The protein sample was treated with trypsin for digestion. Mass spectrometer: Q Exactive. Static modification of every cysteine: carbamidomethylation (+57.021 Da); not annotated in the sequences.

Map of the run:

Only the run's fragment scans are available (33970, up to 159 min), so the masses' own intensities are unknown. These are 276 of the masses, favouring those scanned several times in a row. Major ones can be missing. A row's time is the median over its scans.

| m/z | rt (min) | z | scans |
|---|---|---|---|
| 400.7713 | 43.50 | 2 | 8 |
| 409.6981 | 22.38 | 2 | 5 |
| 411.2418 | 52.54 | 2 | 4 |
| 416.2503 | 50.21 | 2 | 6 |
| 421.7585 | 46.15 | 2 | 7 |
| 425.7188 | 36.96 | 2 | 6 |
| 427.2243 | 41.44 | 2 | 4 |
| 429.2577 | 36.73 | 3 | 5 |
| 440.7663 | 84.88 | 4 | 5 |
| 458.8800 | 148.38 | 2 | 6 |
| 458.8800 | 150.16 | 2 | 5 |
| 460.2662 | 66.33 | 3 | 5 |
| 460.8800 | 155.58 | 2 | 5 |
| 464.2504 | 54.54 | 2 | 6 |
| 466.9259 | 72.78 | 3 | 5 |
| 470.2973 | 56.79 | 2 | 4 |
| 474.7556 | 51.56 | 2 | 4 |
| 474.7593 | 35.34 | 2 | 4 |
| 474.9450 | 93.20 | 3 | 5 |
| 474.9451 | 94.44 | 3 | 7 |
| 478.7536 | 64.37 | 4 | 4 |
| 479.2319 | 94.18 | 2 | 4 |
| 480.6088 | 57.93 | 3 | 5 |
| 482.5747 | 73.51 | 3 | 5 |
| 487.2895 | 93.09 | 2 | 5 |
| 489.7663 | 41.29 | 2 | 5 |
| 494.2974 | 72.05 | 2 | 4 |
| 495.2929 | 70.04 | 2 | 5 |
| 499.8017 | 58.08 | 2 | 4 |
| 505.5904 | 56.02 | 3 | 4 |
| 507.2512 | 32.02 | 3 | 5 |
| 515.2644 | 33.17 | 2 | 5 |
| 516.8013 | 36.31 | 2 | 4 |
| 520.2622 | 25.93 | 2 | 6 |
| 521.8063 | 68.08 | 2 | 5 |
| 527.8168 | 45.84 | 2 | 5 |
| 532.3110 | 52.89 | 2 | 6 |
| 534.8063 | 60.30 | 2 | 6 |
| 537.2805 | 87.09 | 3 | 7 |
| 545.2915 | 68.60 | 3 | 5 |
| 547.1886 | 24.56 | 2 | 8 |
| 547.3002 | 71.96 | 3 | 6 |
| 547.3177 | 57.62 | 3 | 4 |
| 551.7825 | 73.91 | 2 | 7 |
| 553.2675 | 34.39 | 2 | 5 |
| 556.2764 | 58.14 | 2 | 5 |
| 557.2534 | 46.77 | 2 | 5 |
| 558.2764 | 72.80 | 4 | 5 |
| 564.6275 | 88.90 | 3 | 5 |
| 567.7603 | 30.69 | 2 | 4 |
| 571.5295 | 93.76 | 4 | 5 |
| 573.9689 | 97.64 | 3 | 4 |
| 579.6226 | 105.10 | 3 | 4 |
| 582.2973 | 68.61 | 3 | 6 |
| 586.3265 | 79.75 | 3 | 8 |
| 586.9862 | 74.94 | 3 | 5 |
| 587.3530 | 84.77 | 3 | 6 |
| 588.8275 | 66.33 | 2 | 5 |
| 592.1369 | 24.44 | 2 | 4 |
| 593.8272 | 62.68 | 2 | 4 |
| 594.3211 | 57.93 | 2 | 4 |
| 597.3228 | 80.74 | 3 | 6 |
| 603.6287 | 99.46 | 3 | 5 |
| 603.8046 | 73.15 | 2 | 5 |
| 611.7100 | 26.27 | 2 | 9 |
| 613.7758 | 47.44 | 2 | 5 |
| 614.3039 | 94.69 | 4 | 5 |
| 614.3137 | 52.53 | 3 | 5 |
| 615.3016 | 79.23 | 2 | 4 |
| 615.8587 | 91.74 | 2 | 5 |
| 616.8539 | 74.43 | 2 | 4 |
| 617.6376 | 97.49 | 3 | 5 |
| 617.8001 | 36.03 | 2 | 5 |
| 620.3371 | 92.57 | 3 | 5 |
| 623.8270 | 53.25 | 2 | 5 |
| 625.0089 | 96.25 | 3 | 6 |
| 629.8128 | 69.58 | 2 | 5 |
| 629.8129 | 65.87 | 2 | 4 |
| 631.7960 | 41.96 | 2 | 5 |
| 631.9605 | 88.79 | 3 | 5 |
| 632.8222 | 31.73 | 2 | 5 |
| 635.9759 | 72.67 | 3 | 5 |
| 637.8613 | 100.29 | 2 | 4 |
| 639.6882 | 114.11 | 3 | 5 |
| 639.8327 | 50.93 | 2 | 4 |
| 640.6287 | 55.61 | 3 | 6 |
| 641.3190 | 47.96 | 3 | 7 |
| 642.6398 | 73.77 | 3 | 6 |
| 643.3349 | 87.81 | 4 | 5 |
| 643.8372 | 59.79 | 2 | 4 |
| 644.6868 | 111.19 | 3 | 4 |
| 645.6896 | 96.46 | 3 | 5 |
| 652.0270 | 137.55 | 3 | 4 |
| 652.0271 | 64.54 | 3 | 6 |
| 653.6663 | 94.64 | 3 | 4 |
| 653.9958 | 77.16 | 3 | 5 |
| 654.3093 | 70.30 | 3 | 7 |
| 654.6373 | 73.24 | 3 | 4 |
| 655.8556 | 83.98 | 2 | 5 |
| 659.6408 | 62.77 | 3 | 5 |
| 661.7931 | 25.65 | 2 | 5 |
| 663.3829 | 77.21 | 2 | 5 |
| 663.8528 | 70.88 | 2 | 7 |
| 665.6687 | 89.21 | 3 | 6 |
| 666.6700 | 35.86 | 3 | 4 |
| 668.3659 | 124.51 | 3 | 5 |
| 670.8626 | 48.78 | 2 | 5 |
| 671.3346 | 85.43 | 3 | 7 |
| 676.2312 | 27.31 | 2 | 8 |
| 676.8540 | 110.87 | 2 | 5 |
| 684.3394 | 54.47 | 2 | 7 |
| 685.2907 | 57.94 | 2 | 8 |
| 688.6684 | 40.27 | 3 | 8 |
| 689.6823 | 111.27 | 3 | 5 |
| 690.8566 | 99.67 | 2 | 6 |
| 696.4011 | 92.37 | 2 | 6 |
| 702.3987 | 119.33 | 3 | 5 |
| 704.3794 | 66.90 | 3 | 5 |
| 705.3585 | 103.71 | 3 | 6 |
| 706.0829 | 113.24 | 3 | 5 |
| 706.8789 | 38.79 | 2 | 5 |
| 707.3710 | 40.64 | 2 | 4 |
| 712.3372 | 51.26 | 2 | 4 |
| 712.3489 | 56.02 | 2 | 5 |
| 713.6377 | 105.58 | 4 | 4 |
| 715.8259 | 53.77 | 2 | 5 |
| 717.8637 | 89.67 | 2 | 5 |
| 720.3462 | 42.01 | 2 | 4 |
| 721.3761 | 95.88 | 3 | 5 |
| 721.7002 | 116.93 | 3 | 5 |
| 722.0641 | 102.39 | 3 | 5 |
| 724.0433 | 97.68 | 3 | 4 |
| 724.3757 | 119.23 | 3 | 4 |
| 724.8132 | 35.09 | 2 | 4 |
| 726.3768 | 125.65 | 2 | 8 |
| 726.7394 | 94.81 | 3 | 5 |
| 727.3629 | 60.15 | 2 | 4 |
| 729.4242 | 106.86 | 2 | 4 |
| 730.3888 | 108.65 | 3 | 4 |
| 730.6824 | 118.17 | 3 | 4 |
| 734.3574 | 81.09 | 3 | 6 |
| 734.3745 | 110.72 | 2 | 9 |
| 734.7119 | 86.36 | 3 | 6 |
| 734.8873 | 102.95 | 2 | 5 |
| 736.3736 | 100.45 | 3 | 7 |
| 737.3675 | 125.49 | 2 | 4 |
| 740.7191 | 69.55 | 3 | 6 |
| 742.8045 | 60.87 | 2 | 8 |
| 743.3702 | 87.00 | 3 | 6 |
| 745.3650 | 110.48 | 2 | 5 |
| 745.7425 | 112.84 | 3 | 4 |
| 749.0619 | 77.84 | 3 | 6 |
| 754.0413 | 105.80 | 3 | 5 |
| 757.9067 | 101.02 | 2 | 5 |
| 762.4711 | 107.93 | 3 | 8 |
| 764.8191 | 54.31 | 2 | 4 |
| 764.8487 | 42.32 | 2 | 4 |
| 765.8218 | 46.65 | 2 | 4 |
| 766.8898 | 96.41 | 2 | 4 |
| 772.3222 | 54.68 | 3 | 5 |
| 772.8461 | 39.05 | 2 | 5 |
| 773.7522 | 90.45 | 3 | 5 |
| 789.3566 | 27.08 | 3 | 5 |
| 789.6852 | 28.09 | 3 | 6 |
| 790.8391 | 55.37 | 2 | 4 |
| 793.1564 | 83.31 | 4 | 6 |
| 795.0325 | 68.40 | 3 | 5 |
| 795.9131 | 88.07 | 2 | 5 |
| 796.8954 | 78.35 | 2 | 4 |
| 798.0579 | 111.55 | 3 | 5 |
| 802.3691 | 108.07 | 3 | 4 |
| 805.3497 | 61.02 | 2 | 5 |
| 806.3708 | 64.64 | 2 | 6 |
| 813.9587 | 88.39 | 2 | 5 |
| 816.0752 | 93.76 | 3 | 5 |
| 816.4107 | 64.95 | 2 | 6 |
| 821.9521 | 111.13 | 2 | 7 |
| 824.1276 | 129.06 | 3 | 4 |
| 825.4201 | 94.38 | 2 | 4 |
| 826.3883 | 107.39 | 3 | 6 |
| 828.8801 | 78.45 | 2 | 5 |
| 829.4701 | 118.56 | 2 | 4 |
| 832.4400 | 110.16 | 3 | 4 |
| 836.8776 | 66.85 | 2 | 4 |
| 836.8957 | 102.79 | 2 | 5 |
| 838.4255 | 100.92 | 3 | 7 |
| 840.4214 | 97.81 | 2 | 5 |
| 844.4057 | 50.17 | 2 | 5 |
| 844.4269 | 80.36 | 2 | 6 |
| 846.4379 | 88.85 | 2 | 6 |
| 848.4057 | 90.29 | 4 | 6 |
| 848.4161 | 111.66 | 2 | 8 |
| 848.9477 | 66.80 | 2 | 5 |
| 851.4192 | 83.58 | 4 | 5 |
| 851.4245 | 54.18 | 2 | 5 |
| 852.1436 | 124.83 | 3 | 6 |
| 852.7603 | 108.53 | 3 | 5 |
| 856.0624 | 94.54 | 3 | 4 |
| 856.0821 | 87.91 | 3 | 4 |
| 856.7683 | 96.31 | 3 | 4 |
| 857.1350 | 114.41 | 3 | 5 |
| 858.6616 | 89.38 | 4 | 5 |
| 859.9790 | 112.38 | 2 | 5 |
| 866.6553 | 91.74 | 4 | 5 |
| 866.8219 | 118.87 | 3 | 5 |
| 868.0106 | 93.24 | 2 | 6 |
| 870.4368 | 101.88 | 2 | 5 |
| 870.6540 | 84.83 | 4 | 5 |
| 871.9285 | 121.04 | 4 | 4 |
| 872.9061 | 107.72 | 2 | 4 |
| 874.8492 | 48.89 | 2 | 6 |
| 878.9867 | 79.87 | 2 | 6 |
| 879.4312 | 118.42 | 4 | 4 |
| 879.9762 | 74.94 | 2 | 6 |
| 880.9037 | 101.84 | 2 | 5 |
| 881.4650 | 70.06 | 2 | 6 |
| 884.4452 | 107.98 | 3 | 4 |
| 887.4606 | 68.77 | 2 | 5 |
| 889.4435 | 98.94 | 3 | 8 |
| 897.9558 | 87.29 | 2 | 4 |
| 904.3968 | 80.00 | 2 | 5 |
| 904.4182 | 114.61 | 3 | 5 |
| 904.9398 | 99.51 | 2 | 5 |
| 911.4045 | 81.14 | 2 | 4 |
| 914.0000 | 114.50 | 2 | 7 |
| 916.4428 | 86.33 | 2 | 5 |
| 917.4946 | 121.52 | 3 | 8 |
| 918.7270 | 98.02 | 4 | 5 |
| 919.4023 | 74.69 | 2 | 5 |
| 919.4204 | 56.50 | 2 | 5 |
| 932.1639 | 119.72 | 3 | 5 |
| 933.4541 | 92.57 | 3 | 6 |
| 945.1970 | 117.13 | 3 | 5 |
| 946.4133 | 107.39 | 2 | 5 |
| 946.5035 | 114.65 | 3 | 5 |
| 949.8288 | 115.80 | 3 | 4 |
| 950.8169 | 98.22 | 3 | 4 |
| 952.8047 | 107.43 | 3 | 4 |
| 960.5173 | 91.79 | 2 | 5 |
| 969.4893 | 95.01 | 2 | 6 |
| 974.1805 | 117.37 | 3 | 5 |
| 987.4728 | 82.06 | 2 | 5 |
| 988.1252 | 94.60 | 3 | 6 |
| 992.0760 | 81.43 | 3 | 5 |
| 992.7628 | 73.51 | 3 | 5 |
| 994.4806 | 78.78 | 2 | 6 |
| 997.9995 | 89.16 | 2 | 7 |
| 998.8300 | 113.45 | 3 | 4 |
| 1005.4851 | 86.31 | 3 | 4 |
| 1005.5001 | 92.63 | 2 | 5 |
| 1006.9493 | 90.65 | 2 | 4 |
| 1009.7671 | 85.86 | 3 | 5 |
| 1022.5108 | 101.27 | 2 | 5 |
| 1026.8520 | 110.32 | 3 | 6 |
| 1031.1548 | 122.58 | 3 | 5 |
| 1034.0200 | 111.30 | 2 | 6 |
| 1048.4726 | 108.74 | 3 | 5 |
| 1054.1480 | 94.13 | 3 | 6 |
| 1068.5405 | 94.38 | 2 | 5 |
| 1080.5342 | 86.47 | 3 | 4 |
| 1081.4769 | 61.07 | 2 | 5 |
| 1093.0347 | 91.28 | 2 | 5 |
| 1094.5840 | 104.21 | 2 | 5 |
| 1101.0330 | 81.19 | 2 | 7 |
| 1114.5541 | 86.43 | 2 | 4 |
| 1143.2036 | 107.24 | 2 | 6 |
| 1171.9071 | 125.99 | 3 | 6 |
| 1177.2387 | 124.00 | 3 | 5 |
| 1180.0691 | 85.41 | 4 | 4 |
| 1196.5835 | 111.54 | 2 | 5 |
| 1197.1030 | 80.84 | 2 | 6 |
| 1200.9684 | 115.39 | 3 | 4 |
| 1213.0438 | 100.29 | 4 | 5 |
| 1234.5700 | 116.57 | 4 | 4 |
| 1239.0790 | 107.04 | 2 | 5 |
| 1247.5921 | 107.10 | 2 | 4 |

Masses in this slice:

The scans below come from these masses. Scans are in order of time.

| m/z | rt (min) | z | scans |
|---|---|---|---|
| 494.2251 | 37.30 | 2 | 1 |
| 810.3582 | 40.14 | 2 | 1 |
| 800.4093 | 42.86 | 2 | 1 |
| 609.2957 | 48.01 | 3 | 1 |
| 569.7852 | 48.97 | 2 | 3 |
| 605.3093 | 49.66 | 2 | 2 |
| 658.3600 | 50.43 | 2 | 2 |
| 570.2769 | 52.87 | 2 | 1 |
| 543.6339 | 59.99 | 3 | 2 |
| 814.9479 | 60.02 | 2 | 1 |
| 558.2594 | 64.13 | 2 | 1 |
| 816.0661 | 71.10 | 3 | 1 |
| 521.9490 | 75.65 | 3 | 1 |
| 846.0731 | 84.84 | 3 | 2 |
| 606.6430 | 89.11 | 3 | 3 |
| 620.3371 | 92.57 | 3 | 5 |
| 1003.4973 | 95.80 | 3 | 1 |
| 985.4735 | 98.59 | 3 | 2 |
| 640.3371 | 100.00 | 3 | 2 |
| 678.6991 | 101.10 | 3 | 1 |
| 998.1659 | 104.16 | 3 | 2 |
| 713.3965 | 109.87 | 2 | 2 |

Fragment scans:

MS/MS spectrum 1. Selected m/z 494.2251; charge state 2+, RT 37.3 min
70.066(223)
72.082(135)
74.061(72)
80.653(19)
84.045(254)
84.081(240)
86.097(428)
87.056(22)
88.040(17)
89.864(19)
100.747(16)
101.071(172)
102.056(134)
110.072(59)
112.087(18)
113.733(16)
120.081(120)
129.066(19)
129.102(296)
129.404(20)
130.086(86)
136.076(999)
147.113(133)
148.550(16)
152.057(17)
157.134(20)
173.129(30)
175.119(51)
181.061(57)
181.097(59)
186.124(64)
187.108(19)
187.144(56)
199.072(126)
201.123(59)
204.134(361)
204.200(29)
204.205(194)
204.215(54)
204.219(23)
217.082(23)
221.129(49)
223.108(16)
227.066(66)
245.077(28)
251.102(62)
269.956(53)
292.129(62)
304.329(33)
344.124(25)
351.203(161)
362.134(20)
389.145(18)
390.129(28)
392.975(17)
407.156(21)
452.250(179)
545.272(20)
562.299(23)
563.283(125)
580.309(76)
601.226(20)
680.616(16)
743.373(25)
Best match: EDYQTFGK (very strong, 99%)
Interpreted peaks:
74.06: imm T
84.05: imm E-H2O
84.08: imm K-NH3
88.04: imm D
101.07: imm Q
102.06: a1
120.08: imm F
129.10: y1-H2O
130.09: y1-NH3
136.08: imm Y
147.11: y1
186.12: y2-H2O
187.11: y2-NH3
204.13: y2
217.08: a2
227.07: b2-H2O
245.08: b2
292.13: YQ internal
351.20: y3
390.13: b3-H2O
407.16: DYQ internal
452.25: y4
562.30: y5-H2O
563.28: y5-NH3
580.31: y5
743.37: y6

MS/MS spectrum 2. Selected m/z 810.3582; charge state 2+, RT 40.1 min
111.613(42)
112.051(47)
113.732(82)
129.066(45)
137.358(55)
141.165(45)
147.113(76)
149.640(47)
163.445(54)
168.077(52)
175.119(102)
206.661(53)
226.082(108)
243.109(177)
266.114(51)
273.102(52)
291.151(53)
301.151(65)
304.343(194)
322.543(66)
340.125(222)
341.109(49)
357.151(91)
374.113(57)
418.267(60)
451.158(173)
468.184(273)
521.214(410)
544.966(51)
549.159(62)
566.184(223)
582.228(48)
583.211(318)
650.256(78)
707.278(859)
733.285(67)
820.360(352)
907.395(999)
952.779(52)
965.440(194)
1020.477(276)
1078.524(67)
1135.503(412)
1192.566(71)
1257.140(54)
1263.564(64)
Best match: QGGNQDISIGEGCER (very strong, 99%)
Interpreted peaks:
168.08: b2-H2O
175.12: y1
226.08: b3-NH3
243.11: b3
340.13: b4-NH3
357.15: b4
468.18: b5-NH3
521.21: y4
582.23: b6-H2O
583.21: b6-NH3
650.26: y5
707.28: y6
820.36: y7
907.40: y8
1020.48: y9
1135.50: y10
1263.56: y11

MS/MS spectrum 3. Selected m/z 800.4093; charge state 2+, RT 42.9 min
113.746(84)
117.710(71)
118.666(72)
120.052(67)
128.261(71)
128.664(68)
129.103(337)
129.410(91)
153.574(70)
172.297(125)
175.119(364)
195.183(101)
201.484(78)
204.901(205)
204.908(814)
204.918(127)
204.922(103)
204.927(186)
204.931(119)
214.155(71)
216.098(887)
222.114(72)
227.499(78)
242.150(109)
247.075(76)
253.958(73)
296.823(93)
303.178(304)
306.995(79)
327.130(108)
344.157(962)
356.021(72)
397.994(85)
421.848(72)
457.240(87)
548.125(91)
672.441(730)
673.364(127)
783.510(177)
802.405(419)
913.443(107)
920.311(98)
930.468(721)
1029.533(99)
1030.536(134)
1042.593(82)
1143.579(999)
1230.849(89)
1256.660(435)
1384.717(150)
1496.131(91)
Best match: SQQINVQEQEIQR (very strong, 99%)
Interpreted peaks:
175.12: y1
214.16: QI-CO internal
216.10: b2
242.15: QI internal
303.18: y2
327.13: b3-NH3
344.16: b3
457.24: b4
673.36: y5
802.41: y6
913.44: y7-NH3
930.47: y7
1029.53: y8
1143.58: y9
1256.66: y10
1384.72: y11

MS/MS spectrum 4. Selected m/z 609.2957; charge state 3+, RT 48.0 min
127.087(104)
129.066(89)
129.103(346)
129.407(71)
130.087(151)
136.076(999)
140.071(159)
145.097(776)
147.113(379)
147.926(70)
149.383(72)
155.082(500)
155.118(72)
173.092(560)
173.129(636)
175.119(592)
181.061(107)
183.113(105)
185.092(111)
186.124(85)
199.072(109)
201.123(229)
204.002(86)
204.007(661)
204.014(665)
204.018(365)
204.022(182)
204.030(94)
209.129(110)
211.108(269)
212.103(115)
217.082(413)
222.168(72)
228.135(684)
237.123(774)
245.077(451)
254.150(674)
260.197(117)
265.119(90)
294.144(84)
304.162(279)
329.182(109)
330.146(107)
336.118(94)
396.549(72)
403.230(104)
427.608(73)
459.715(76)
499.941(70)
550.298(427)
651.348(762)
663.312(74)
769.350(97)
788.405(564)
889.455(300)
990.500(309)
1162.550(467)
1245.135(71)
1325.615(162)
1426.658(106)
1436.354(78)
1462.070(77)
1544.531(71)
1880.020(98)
Best match: ATVQTYGDTTHTFVER (very strong, 99%)
Interpreted peaks:
136.08: imm Y
145.10: a2
155.08: b2-H2O
173.09: b2
173.13: TV-CO internal
175.12: y1
183.11: TV-H2O internal
199.07: DT-H2O internal
201.12: TV internal
217.08: DT internal
228.14: VQ internal
237.12: TY-CO internal
254.15: b3-H2O
265.12: TY internal
304.16: y2
329.18: TVQ internal
336.12: YGD internal
403.23: y3
550.30: y4
651.35: y5
663.31: y11^2+
769.35: y13-NH3^2+
788.41: y6
889.46: y7
990.50: y8
1162.55: y10
1325.62: y11
1426.66: y12

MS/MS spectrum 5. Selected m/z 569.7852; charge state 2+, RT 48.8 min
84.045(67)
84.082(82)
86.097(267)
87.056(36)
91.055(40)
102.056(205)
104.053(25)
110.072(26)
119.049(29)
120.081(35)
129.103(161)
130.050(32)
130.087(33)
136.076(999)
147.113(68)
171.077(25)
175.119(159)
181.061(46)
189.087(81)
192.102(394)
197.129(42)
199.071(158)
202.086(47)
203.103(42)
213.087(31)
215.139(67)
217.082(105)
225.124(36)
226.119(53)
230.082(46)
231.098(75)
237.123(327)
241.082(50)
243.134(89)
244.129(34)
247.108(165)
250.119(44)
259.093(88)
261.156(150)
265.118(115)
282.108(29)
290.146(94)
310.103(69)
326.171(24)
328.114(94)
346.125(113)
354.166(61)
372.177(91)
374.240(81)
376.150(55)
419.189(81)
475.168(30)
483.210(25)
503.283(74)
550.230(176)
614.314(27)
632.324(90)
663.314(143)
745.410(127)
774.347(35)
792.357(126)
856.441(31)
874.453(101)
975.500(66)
Best match: YTELEELNK (very strong, 99%)
Interpreted peaks:
84.05: imm E-H2O
84.08: imm K-NH3
86.10: imm L/I
87.06: imm N
102.06: imm E
129.10: y1-H2O
130.09: y1-NH3
136.08: imm Y
147.11: y1
203.10: TE-CO internal
213.09: TE-H2O internal
215.14: EL-CO internal
225.12: EL-H2O internal
231.10: TE internal
237.12: a2
241.08: EE-H2O internal
243.13: EL internal
244.13: y2-NH3
247.11: b2-H2O
259.09: EE internal
261.16: y2
265.12: b2
354.17: ELE-H2O internal
372.18: ELE internal
374.24: y3
376.15: b3-H2O
503.28: y4
614.31: y5-H2O
632.32: y5
745.41: y6
856.44: y7-H2O
874.45: y7
975.50: y8

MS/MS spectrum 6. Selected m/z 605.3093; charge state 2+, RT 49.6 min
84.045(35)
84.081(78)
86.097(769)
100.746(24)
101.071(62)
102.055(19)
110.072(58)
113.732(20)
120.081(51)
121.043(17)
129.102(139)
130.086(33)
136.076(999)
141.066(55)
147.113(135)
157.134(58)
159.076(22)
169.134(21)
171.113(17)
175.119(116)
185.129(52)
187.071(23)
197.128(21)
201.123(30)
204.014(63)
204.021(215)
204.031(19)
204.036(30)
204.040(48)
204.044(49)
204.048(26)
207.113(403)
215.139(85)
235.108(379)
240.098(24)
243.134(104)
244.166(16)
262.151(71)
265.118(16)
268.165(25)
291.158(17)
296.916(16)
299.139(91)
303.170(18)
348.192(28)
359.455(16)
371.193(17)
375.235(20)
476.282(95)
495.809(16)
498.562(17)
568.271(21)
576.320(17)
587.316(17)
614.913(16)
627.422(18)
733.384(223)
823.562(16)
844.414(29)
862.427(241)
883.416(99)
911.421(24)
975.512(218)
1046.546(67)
Best match: YALEQETLSR (very strong, 99%)
Interpreted peaks:
84.05: imm E-H2O
86.10: imm L/I
101.07: imm Q
102.06: imm E
136.08: imm Y
157.13: AL-CO internal
175.12: y1
185.13: AL internal
197.13: TL-H2O internal
201.12: LS internal
207.11: a2
215.14: TL internal
235.11: b2
243.13: LE internal
262.15: y2
303.17: y5^2+
348.19: b3
371.19: LEQ internal
375.24: y3
476.28: y4
587.32: y5-H2O
733.38: y6
844.41: y7-H2O
862.43: y7
975.51: y8
1046.55: y9

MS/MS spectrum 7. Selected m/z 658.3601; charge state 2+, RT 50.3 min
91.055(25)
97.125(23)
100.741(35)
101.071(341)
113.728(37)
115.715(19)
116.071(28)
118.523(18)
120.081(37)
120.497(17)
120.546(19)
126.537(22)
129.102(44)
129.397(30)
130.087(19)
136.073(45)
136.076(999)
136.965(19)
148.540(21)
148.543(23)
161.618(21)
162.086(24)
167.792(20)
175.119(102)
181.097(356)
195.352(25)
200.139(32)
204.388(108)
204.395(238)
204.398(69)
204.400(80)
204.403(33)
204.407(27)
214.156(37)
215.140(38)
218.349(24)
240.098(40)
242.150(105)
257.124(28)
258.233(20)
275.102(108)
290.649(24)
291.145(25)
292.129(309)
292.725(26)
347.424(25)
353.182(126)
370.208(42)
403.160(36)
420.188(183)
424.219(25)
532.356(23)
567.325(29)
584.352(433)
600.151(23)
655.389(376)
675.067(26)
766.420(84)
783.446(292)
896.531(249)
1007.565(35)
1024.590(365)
Best match: YQQLQAPLQAR (very strong, 99%)
Interpreted peaks:
101.07: imm Q
136.08: imm Y
175.12: y1
214.16: QL-CO internal
242.15: QL internal
257.12: QQ internal
275.10: b2-NH3
292.13: b2
370.21: QQL internal
403.16: b3-NH3
420.19: b3
567.33: y5-NH3
584.35: y5
655.39: y6
766.42: y7-NH3
783.45: y7
896.53: y8
1007.57: y9-NH3
1024.59: y9

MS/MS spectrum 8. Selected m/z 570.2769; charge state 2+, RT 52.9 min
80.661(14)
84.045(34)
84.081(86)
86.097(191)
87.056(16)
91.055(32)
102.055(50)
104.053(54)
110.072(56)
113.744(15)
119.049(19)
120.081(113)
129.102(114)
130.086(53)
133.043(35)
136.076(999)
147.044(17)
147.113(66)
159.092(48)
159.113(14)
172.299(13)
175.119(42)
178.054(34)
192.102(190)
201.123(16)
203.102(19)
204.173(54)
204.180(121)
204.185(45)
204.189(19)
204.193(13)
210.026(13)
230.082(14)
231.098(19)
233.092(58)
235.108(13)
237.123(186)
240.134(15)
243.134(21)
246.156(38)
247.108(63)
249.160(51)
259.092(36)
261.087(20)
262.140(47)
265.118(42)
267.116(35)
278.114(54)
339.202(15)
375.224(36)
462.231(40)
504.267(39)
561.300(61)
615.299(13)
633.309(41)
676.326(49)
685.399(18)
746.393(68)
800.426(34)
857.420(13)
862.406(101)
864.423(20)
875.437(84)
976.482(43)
Against scan 5, this peptide measures about 0.98 Da heavier. The peaks in common include scan 5's b2 and y1. Moved by the same mass: scan 5's y2 to 262.14, y3 to 375.22, y4 to 504.27, y5 to 633.31, y6 to 746.39.
Best match: YTELEELN[Deamidated]K (very strong, 99%)
Interpreted peaks:
84.05: imm E-H2O
84.08: imm K-NH3
86.10: imm L/I
102.06: imm E
129.10: y1-H2O
130.09: y1-NH3
136.08: imm Y
147.11: y1
203.10: TE-CO internal
231.10: TE internal
237.12: a2
243.13: EL internal
247.11: b2-H2O
259.09: EE internal
262.14: y2
265.12: b2
375.22: y3
504.27: y4
615.30: y5-H2O
633.31: y5
746.39: y6
857.42: y7-H2O
875.44: y7
976.48: y8

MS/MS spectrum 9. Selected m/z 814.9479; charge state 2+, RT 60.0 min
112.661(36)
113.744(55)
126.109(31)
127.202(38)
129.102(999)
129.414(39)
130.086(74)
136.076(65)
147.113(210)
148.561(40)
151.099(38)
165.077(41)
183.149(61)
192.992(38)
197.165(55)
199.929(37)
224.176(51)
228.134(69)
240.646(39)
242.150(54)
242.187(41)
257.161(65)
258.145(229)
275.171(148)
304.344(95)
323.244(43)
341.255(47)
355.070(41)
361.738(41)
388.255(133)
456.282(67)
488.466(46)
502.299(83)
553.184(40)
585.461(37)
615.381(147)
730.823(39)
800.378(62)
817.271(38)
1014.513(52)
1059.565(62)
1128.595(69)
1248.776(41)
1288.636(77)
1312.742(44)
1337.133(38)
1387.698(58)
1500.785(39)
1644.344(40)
Best match: KLVDNDDTILNLQK (very strong, 99%)
Interpreted peaks:
129.10: y1-H2O
130.09: y1-NH3
147.11: y1
224.18: b2-H2O
228.13: LN internal
242.15: LQ internal
242.19: b2
257.16: y2-H2O
258.15: y2-NH3
275.17: y2
323.24: b3-H2O
341.26: b3
388.26: y3
456.28: b4
502.30: y4
615.38: y5
800.38: b7
1014.51: b9
1059.57: y9
1288.64: y11
1387.70: y12
1500.79: y13

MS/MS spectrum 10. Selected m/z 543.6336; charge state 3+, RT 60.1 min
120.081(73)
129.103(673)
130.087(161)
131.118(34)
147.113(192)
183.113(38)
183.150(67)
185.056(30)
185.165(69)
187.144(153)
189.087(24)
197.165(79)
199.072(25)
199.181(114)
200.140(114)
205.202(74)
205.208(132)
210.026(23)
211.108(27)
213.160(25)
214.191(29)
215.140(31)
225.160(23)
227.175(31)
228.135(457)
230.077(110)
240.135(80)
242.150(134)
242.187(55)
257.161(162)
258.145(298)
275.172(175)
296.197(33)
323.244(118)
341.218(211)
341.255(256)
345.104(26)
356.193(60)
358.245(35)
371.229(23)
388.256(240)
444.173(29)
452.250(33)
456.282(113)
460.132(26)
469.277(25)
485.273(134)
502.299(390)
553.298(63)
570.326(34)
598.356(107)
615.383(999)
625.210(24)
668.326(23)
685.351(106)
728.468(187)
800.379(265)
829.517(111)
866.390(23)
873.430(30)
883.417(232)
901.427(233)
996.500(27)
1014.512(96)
The same neutral mass as scan 9, in a different charge state and at about the same time. Recurring here: that scan's b4, b7, b9, y1, y2, y3, y4 and y5.
Best match: KLVDNDDTILNLQK (very strong, 99%)
Interpreted peaks:
129.10: y1-H2O
130.09: y1-NH3
147.11: y1
185.17: LV-CO internal
187.14: TI-CO internal
199.18: IL-CO internal
200.14: LN-CO internal
213.16: LV internal
214.19: a2
215.14: TI internal
225.16: b2-NH3
227.18: IL internal
228.14: LN internal
230.08: DN internal
242.15: LQ internal
242.19: b2
257.16: y2-H2O
258.15: y2-NH3
275.17: y2
323.24: b3-H2O
341.22: ILN internal
341.26: b3
345.10: DND internal
356.19: NLQ internal
371.23: y3-NH3
388.26: y3
444.17: VDND internal
456.28: b4
460.13: DNDD internal
469.28: LNLQ internal
485.27: y4-NH3
502.30: y4
553.30: b5-NH3
570.33: b5
598.36: y5-NH3
615.38: y5
668.33: b6-NH3
685.35: b6
728.47: y6
800.38: b7
829.52: y7
873.43: a8
883.42: b8-H2O
901.43: b8
996.50: b9-H2O
1014.51: b9

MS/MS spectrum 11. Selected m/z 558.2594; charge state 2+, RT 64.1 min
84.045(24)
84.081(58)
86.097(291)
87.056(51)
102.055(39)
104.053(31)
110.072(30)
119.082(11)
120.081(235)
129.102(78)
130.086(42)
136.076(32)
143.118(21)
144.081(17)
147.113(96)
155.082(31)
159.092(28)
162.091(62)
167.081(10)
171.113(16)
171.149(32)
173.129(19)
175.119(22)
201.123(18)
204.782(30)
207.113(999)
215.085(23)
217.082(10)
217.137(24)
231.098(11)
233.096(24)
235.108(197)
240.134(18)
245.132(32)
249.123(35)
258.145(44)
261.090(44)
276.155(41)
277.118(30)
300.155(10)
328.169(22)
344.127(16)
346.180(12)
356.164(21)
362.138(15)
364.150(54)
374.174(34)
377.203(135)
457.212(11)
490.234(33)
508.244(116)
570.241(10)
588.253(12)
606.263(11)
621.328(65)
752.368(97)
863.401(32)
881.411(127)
Best match: SFEMIMTEK (very strong, 99%)
Interpreted peaks:
84.05: imm E-H2O
84.08: imm K-NH3
86.10: imm L/I
102.06: imm E
104.05: imm M
120.08: imm F
129.10: y1-H2O
130.09: y1-NH3
147.11: y1
207.11: a2
215.09: MT-H2O internal
217.14: MI-CO internal
231.10: TE internal
233.10: MT internal
235.11: b2
245.13: MI internal
249.12: FE-CO internal
258.15: y2-H2O
261.09: EM internal
276.16: y2
277.12: FE internal
328.17: IMT-H2O internal
344.13: MTE-H2O internal
346.18: IMT internal
356.16: EMI-H2O internal
362.14: MTE internal
364.15: b3
374.17: EMI internal
377.20: y3
490.23: y4-H2O
508.24: y4
621.33: y5
752.37: y6
863.40: y7-H2O
881.41: y7

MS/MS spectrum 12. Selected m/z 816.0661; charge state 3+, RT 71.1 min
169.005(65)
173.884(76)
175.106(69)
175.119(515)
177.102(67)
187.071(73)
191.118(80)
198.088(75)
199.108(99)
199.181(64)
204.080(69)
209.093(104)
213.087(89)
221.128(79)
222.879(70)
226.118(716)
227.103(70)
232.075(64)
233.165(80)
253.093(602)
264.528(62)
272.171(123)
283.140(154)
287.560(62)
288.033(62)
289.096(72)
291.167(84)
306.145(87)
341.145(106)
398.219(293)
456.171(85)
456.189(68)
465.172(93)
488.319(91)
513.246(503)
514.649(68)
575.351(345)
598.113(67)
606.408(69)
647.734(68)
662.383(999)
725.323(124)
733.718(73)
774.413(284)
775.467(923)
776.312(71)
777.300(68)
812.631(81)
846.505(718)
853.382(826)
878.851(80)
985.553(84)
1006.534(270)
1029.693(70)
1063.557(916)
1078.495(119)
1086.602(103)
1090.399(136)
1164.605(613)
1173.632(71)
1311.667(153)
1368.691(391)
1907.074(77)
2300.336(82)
Best match: FLHDPDQPQGFTGCALSSTIVR (very strong, 99%)
Interpreted peaks:
175.12: y1
204.08: CA-CO internal
213.09: DP internal
226.12: QP internal
232.08: CA internal
233.17: a2
253.09: HD internal
283.14: PQG internal
289.10: GCA internal
306.15: GFT internal
341.15: PDQ internal
398.22: b3
456.17: DPDQ internal
465.17: HDPD internal
488.32: y4
513.25: b4
575.35: y5
662.38: y6
725.32: b6
775.47: y7
846.51: y8
853.38: b7
1006.53: y9
1063.56: y10
1078.50: b9
1164.61: y11
1311.67: y12
1368.69: y13

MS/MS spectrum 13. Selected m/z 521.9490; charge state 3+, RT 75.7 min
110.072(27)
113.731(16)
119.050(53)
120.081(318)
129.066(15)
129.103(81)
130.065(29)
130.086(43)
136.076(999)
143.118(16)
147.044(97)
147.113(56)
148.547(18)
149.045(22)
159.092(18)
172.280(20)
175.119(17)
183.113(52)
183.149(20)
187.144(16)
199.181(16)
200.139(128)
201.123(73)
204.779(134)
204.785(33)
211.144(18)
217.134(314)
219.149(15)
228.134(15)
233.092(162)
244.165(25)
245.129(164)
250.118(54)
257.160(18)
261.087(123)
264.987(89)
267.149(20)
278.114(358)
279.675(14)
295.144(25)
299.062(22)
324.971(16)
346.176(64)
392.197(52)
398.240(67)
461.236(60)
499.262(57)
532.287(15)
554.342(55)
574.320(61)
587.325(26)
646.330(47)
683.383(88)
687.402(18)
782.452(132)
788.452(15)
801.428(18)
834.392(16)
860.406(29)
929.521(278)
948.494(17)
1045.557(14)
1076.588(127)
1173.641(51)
Best match: YNIPFFVERPGPK (very strong, 99%)
Interpreted peaks:
120.08: imm F
129.10: y1-H2O
130.09: y1-NH3
136.08: imm Y
147.11: y1
183.15: IP-CO internal
200.14: NI-CO internal
211.14: IP internal
217.13: PF-CO internal
228.13: NI internal
244.17: y2
245.13: PF internal
250.12: a2
261.09: b2-NH3
267.15: FF-CO internal
278.11: b2
295.14: FF internal
392.20: PFF internal
398.24: y4
532.29: FVER internal
554.34: y5
587.33: y10^2+
683.38: y6
782.45: y7
929.52: y8
1076.59: y9
1173.64: y10

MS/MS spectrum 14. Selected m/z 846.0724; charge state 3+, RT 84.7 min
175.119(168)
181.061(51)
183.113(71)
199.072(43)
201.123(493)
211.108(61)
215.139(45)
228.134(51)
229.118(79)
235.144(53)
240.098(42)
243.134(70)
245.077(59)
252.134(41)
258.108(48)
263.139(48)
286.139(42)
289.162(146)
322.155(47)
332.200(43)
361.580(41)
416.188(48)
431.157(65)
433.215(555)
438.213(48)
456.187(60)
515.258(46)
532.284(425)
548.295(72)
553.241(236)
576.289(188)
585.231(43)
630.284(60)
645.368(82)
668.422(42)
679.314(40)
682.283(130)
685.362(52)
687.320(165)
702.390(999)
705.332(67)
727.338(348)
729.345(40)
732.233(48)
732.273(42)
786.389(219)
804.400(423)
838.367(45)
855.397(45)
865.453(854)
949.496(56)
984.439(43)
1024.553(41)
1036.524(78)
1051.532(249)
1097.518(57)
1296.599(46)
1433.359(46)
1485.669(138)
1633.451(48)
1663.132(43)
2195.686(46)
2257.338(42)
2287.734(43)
Best match: EVGGPQHVPPGWDEWYGLVGNSR (very strong, 99%)
Interpreted peaks:
175.12: y1
201.12: a2
211.11: b2-H2O
229.12: b2
245.08: DE internal
252.13: PPG internal
286.14: b3
416.19: y4-NH3
431.16: WDE internal
433.22: y4
438.21: PPGW internal
456.19: PGWD internal
515.26: y5-NH3
532.28: y5
553.24: PPGWD internal
585.23: PGWDE internal
645.37: y6
682.28: PPGWDE internal
685.36: y7-NH3
687.32: b7-H2O
702.39: y7
705.33: b7
786.39: b8-H2O
804.40: b8
865.45: y8
1051.53: y9
1097.52: y19^2+
1485.67: b14

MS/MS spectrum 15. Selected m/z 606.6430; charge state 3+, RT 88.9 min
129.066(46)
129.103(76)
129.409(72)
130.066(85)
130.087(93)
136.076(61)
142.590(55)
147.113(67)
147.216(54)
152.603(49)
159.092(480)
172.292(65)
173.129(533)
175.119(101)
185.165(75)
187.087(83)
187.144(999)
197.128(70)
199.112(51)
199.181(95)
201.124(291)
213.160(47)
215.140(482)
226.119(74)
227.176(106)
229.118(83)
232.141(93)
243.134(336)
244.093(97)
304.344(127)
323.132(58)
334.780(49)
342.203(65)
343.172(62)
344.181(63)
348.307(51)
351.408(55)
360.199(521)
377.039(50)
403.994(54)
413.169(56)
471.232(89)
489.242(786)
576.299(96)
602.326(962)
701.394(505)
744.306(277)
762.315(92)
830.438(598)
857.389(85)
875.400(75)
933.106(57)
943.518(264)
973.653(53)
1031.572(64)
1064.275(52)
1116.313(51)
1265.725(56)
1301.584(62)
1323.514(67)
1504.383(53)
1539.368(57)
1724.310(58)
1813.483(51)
Best match: unknown

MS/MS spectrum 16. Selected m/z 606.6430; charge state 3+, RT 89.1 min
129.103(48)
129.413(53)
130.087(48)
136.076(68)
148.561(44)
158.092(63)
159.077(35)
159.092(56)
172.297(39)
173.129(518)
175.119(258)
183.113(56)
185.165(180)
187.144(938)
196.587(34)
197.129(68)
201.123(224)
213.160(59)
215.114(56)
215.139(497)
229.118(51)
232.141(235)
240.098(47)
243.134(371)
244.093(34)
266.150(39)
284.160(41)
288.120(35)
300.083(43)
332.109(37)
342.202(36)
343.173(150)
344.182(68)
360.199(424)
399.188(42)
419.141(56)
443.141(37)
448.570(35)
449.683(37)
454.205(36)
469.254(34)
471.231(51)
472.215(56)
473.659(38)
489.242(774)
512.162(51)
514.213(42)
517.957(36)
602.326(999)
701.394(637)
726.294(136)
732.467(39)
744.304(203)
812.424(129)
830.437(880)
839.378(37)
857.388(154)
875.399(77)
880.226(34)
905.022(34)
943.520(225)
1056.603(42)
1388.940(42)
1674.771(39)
Best match: unidentified

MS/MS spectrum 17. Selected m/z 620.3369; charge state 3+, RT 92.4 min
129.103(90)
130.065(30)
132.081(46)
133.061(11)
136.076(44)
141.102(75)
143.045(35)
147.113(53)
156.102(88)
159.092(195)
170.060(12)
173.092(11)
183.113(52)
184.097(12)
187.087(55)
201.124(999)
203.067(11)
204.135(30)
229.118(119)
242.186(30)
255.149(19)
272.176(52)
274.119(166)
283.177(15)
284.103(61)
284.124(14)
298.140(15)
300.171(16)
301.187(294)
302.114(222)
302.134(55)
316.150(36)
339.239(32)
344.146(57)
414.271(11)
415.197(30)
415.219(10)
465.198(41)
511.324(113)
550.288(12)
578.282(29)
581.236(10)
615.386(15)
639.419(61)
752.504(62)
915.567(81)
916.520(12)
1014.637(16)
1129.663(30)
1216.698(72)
Best match: DIDWLSDVYLKPLPGK (moderate, 75%)
Interpreted peaks:
129.10: y1-H2O
136.08: imm Y
147.11: y1
159.09: imm W
201.12: a2
203.07: SD internal
204.14: y2
229.12: b2
242.19: LK internal
272.18: WL-CO internal
274.12: DW-CO internal
283.18: y3-H2O
284.12: SDV-H2O internal
300.17: WL internal
301.19: y3
302.11: DW internal
302.13: SDV internal
316.15: a3
339.24: LKP internal
344.15: b3
414.27: y4
415.20: IDW internal
415.22: LSDV internal
465.20: SDVY internal
511.32: y5
639.42: y6
752.50: y7
915.57: y8
1014.64: y9
1129.66: y10
1216.70: y11

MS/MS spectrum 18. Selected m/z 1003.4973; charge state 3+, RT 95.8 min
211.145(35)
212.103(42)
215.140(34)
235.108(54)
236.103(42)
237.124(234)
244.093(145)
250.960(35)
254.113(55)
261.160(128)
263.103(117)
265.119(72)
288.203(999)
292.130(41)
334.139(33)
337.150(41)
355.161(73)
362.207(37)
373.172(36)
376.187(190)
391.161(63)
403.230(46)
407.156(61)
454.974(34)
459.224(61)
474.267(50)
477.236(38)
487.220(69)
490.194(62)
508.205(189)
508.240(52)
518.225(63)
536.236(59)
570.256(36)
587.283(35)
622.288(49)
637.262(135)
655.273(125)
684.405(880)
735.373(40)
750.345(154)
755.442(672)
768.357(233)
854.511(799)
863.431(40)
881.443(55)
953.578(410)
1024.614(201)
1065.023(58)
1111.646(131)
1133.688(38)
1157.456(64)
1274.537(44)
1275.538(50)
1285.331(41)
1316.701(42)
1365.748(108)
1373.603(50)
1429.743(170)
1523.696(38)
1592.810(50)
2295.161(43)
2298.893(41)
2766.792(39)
Best match: TYQDFLIPSSTYYGGGM[Oxidation]SAVVAPIADIR (very strong, 99%)
Interpreted peaks:
211.15: IP internal
235.11: DF-CO internal
237.12: a2
244.09: QD internal
261.16: FL internal
263.10: DF internal
265.12: b2
288.20: y2
292.13: YQ internal
373.17: PSST internal
376.19: DFL internal
391.16: QDF internal
403.23: y3
407.16: YQD internal
474.27: y4
490.19: b4-H2O
508.21: b4
536.24: PSSTY internal
637.26: b5-H2O
655.27: b5
684.41: y6
750.35: b6-H2O
755.44: y7
768.36: b6
854.51: y8
863.43: b7-H2O
881.44: b7
953.58: y9
1024.61: y10
1111.65: y11
1365.75: y15-CH4SO
1429.74: y15
1592.81: y16

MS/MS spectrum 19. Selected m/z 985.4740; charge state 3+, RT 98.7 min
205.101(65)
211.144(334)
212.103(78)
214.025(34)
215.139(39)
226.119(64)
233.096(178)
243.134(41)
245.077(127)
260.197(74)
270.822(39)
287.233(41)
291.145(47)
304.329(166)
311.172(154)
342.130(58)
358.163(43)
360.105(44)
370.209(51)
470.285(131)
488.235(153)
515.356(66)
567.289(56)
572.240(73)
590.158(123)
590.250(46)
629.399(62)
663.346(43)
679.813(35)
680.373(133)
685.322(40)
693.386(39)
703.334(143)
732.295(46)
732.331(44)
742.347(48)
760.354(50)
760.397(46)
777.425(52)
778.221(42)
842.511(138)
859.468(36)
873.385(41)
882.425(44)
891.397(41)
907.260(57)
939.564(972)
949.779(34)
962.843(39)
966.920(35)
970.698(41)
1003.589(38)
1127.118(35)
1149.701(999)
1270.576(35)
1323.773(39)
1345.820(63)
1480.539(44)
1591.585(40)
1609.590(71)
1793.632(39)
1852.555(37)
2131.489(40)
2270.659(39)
Best match: TMLEDLGMDEDDDEPVPLPNVNAAILK (very strong, 99%)
Interpreted peaks:
205.10: a2
211.14: PL internal
212.10: PN internal
215.14: LE-CO internal
233.10: b2
243.13: LE internal
245.08: ED internal
260.20: y2
311.17: PNV internal
342.13: DEP internal
358.16: LED internal
360.11: DED internal
370.21: NAAI internal
470.29: y9^2+
515.36: y5
567.29: PNVNAA internal
572.24: b5-H2O
590.25: b5
629.40: y6
685.32: b6-H2O
703.33: b6
742.35: b7-H2O
760.35: b7
842.51: y8
873.39: b8-H2O
891.40: b8
939.56: y9
1149.70: y11
1345.82: y13
1480.54: b13
1591.59: b14-H2O
1609.59: b14

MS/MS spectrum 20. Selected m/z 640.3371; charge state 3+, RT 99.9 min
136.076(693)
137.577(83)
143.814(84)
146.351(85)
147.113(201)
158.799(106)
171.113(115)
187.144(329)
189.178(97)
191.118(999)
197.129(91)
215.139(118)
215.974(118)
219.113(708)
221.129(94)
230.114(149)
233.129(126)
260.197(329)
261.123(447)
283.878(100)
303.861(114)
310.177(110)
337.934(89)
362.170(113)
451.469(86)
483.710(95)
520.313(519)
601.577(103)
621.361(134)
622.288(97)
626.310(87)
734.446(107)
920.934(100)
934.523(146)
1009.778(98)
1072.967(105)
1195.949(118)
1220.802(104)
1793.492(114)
Best match: AFLTQYFNAELTPYIK (strong, 90%)
Interpreted peaks:
136.08: imm Y
147.11: y1
187.14: LT-CO internal
191.12: a2
197.13: LT-H2O internal
215.14: LT internal
219.11: b2
230.11: TQ internal
233.13: PY-CO internal
260.20: y2
261.12: PY internal
362.17: TPY internal
520.31: y4
621.36: y5
734.45: y6
934.52: y8

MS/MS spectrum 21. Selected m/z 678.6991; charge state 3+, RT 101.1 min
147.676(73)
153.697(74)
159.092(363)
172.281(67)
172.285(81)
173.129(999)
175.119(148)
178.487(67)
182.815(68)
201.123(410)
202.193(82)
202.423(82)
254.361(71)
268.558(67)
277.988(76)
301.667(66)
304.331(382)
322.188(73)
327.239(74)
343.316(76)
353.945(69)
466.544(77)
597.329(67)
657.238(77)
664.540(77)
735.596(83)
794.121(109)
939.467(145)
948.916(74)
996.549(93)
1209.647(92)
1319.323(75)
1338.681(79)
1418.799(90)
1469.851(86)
Best match: SLVIFHEGLVNELNFFR (strong, 90%)
Interpreted peaks:
173.13: a2
175.12: y1
201.12: b2
322.19: y2
939.47: y7
996.55: b9

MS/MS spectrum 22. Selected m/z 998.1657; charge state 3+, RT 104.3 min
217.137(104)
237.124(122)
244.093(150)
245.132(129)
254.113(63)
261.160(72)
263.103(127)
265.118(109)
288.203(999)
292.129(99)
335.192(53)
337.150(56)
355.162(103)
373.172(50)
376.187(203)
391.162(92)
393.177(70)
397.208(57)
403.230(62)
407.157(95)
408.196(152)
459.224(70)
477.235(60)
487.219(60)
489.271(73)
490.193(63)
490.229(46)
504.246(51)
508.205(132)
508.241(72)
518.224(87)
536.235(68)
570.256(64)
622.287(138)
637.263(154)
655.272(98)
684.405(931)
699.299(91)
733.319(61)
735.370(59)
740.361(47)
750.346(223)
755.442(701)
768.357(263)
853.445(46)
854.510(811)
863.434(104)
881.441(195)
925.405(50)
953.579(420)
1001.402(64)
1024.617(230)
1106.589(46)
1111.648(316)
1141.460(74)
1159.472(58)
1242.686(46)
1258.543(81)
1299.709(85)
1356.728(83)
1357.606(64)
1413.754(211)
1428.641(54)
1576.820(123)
Relative to scan 18, this peptide measures about 15.99 Da lighter. Shared peaks include that scan's y2, y3, y6, y7, y8, y9, y10 and y11. Shifted by that mass: that scan's y15 to 1413.75, y16 to 1576.82.
Best match: TYQDFLIPSSTYYGGGMSAVVAPIADIR (very strong, 99%)
Interpreted peaks:
237.12: a2
244.09: QD internal
261.16: FL internal
263.10: DF internal
265.12: b2
288.20: y2
292.13: YQ internal
373.17: PSST internal
376.19: DFL internal
391.16: QDF internal
393.18: b3
397.21: PIAD internal
403.23: y3
407.16: YQD internal
489.27: DFLI internal
490.19: b4-H2O
504.25: QDFL internal
508.21: b4
536.24: PSSTY internal
637.26: b5-H2O
655.27: b5
684.41: y6
699.30: PSSTYY internal
740.36: a6
750.35: b6-H2O
755.44: y7
768.36: b6
853.45: a7
854.51: y8
863.43: b7-H2O
881.44: b7
953.58: y9
1024.62: y10
1111.65: y11
1242.69: y12
1299.71: y13
1356.73: y14
1413.75: y15
1576.82: y16

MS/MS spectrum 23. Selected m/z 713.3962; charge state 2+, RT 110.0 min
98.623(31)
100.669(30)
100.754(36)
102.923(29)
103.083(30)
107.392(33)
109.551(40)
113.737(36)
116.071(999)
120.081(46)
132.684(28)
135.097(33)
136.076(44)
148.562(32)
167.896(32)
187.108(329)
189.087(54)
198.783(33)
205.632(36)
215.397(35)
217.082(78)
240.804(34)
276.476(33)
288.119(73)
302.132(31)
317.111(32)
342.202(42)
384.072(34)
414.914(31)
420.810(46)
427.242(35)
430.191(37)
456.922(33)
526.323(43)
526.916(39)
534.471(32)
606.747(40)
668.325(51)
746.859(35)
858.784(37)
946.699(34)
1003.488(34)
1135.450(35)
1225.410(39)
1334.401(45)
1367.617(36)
Best match: not identified

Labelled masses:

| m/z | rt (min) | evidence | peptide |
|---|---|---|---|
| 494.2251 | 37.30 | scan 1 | EDYQTFGK |
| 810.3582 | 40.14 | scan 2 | QGGNQDISIGEGCER |
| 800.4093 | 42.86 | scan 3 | SQQINVQEQEIQR |
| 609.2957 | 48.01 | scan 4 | ATVQTYGDTTHTFVER |
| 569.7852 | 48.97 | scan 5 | YTELEELNK |
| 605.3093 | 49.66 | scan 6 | YALEQETLSR |
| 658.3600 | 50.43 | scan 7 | YQQLQAPLQAR |
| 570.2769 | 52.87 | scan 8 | YTELEELN[Deamidated]K |
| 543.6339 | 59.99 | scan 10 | KLVDNDDTILNLQK |
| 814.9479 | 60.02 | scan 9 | KLVDNDDTILNLQK |
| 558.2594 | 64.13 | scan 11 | SFEMIMTEK |
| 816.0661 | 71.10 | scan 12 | FLHDPDQPQGFTGCALSSTIVR |
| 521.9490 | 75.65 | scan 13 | YNIPFFVERPGPK |
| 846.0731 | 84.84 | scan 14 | EVGGPQHVPPGWDEWYGLVGNSR |
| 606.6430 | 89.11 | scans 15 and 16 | unknown |
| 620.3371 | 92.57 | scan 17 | DIDWLSDVYLKPLPGK (uncertain) |
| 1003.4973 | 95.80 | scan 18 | TYQDFLIPSSTYYGGGM[Oxidation]SAVVAPIADIR |
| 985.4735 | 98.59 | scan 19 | TMLEDLGMDEDDDEPVPLPNVNAAILK |
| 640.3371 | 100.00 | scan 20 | AFLTQYFNAELTPYIK |
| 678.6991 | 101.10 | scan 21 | SLVIFHEGLVNELNFFR |
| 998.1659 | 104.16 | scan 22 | TYQDFLIPSSTYYGGGMSAVVAPIADIR |
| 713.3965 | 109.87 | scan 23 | unknown |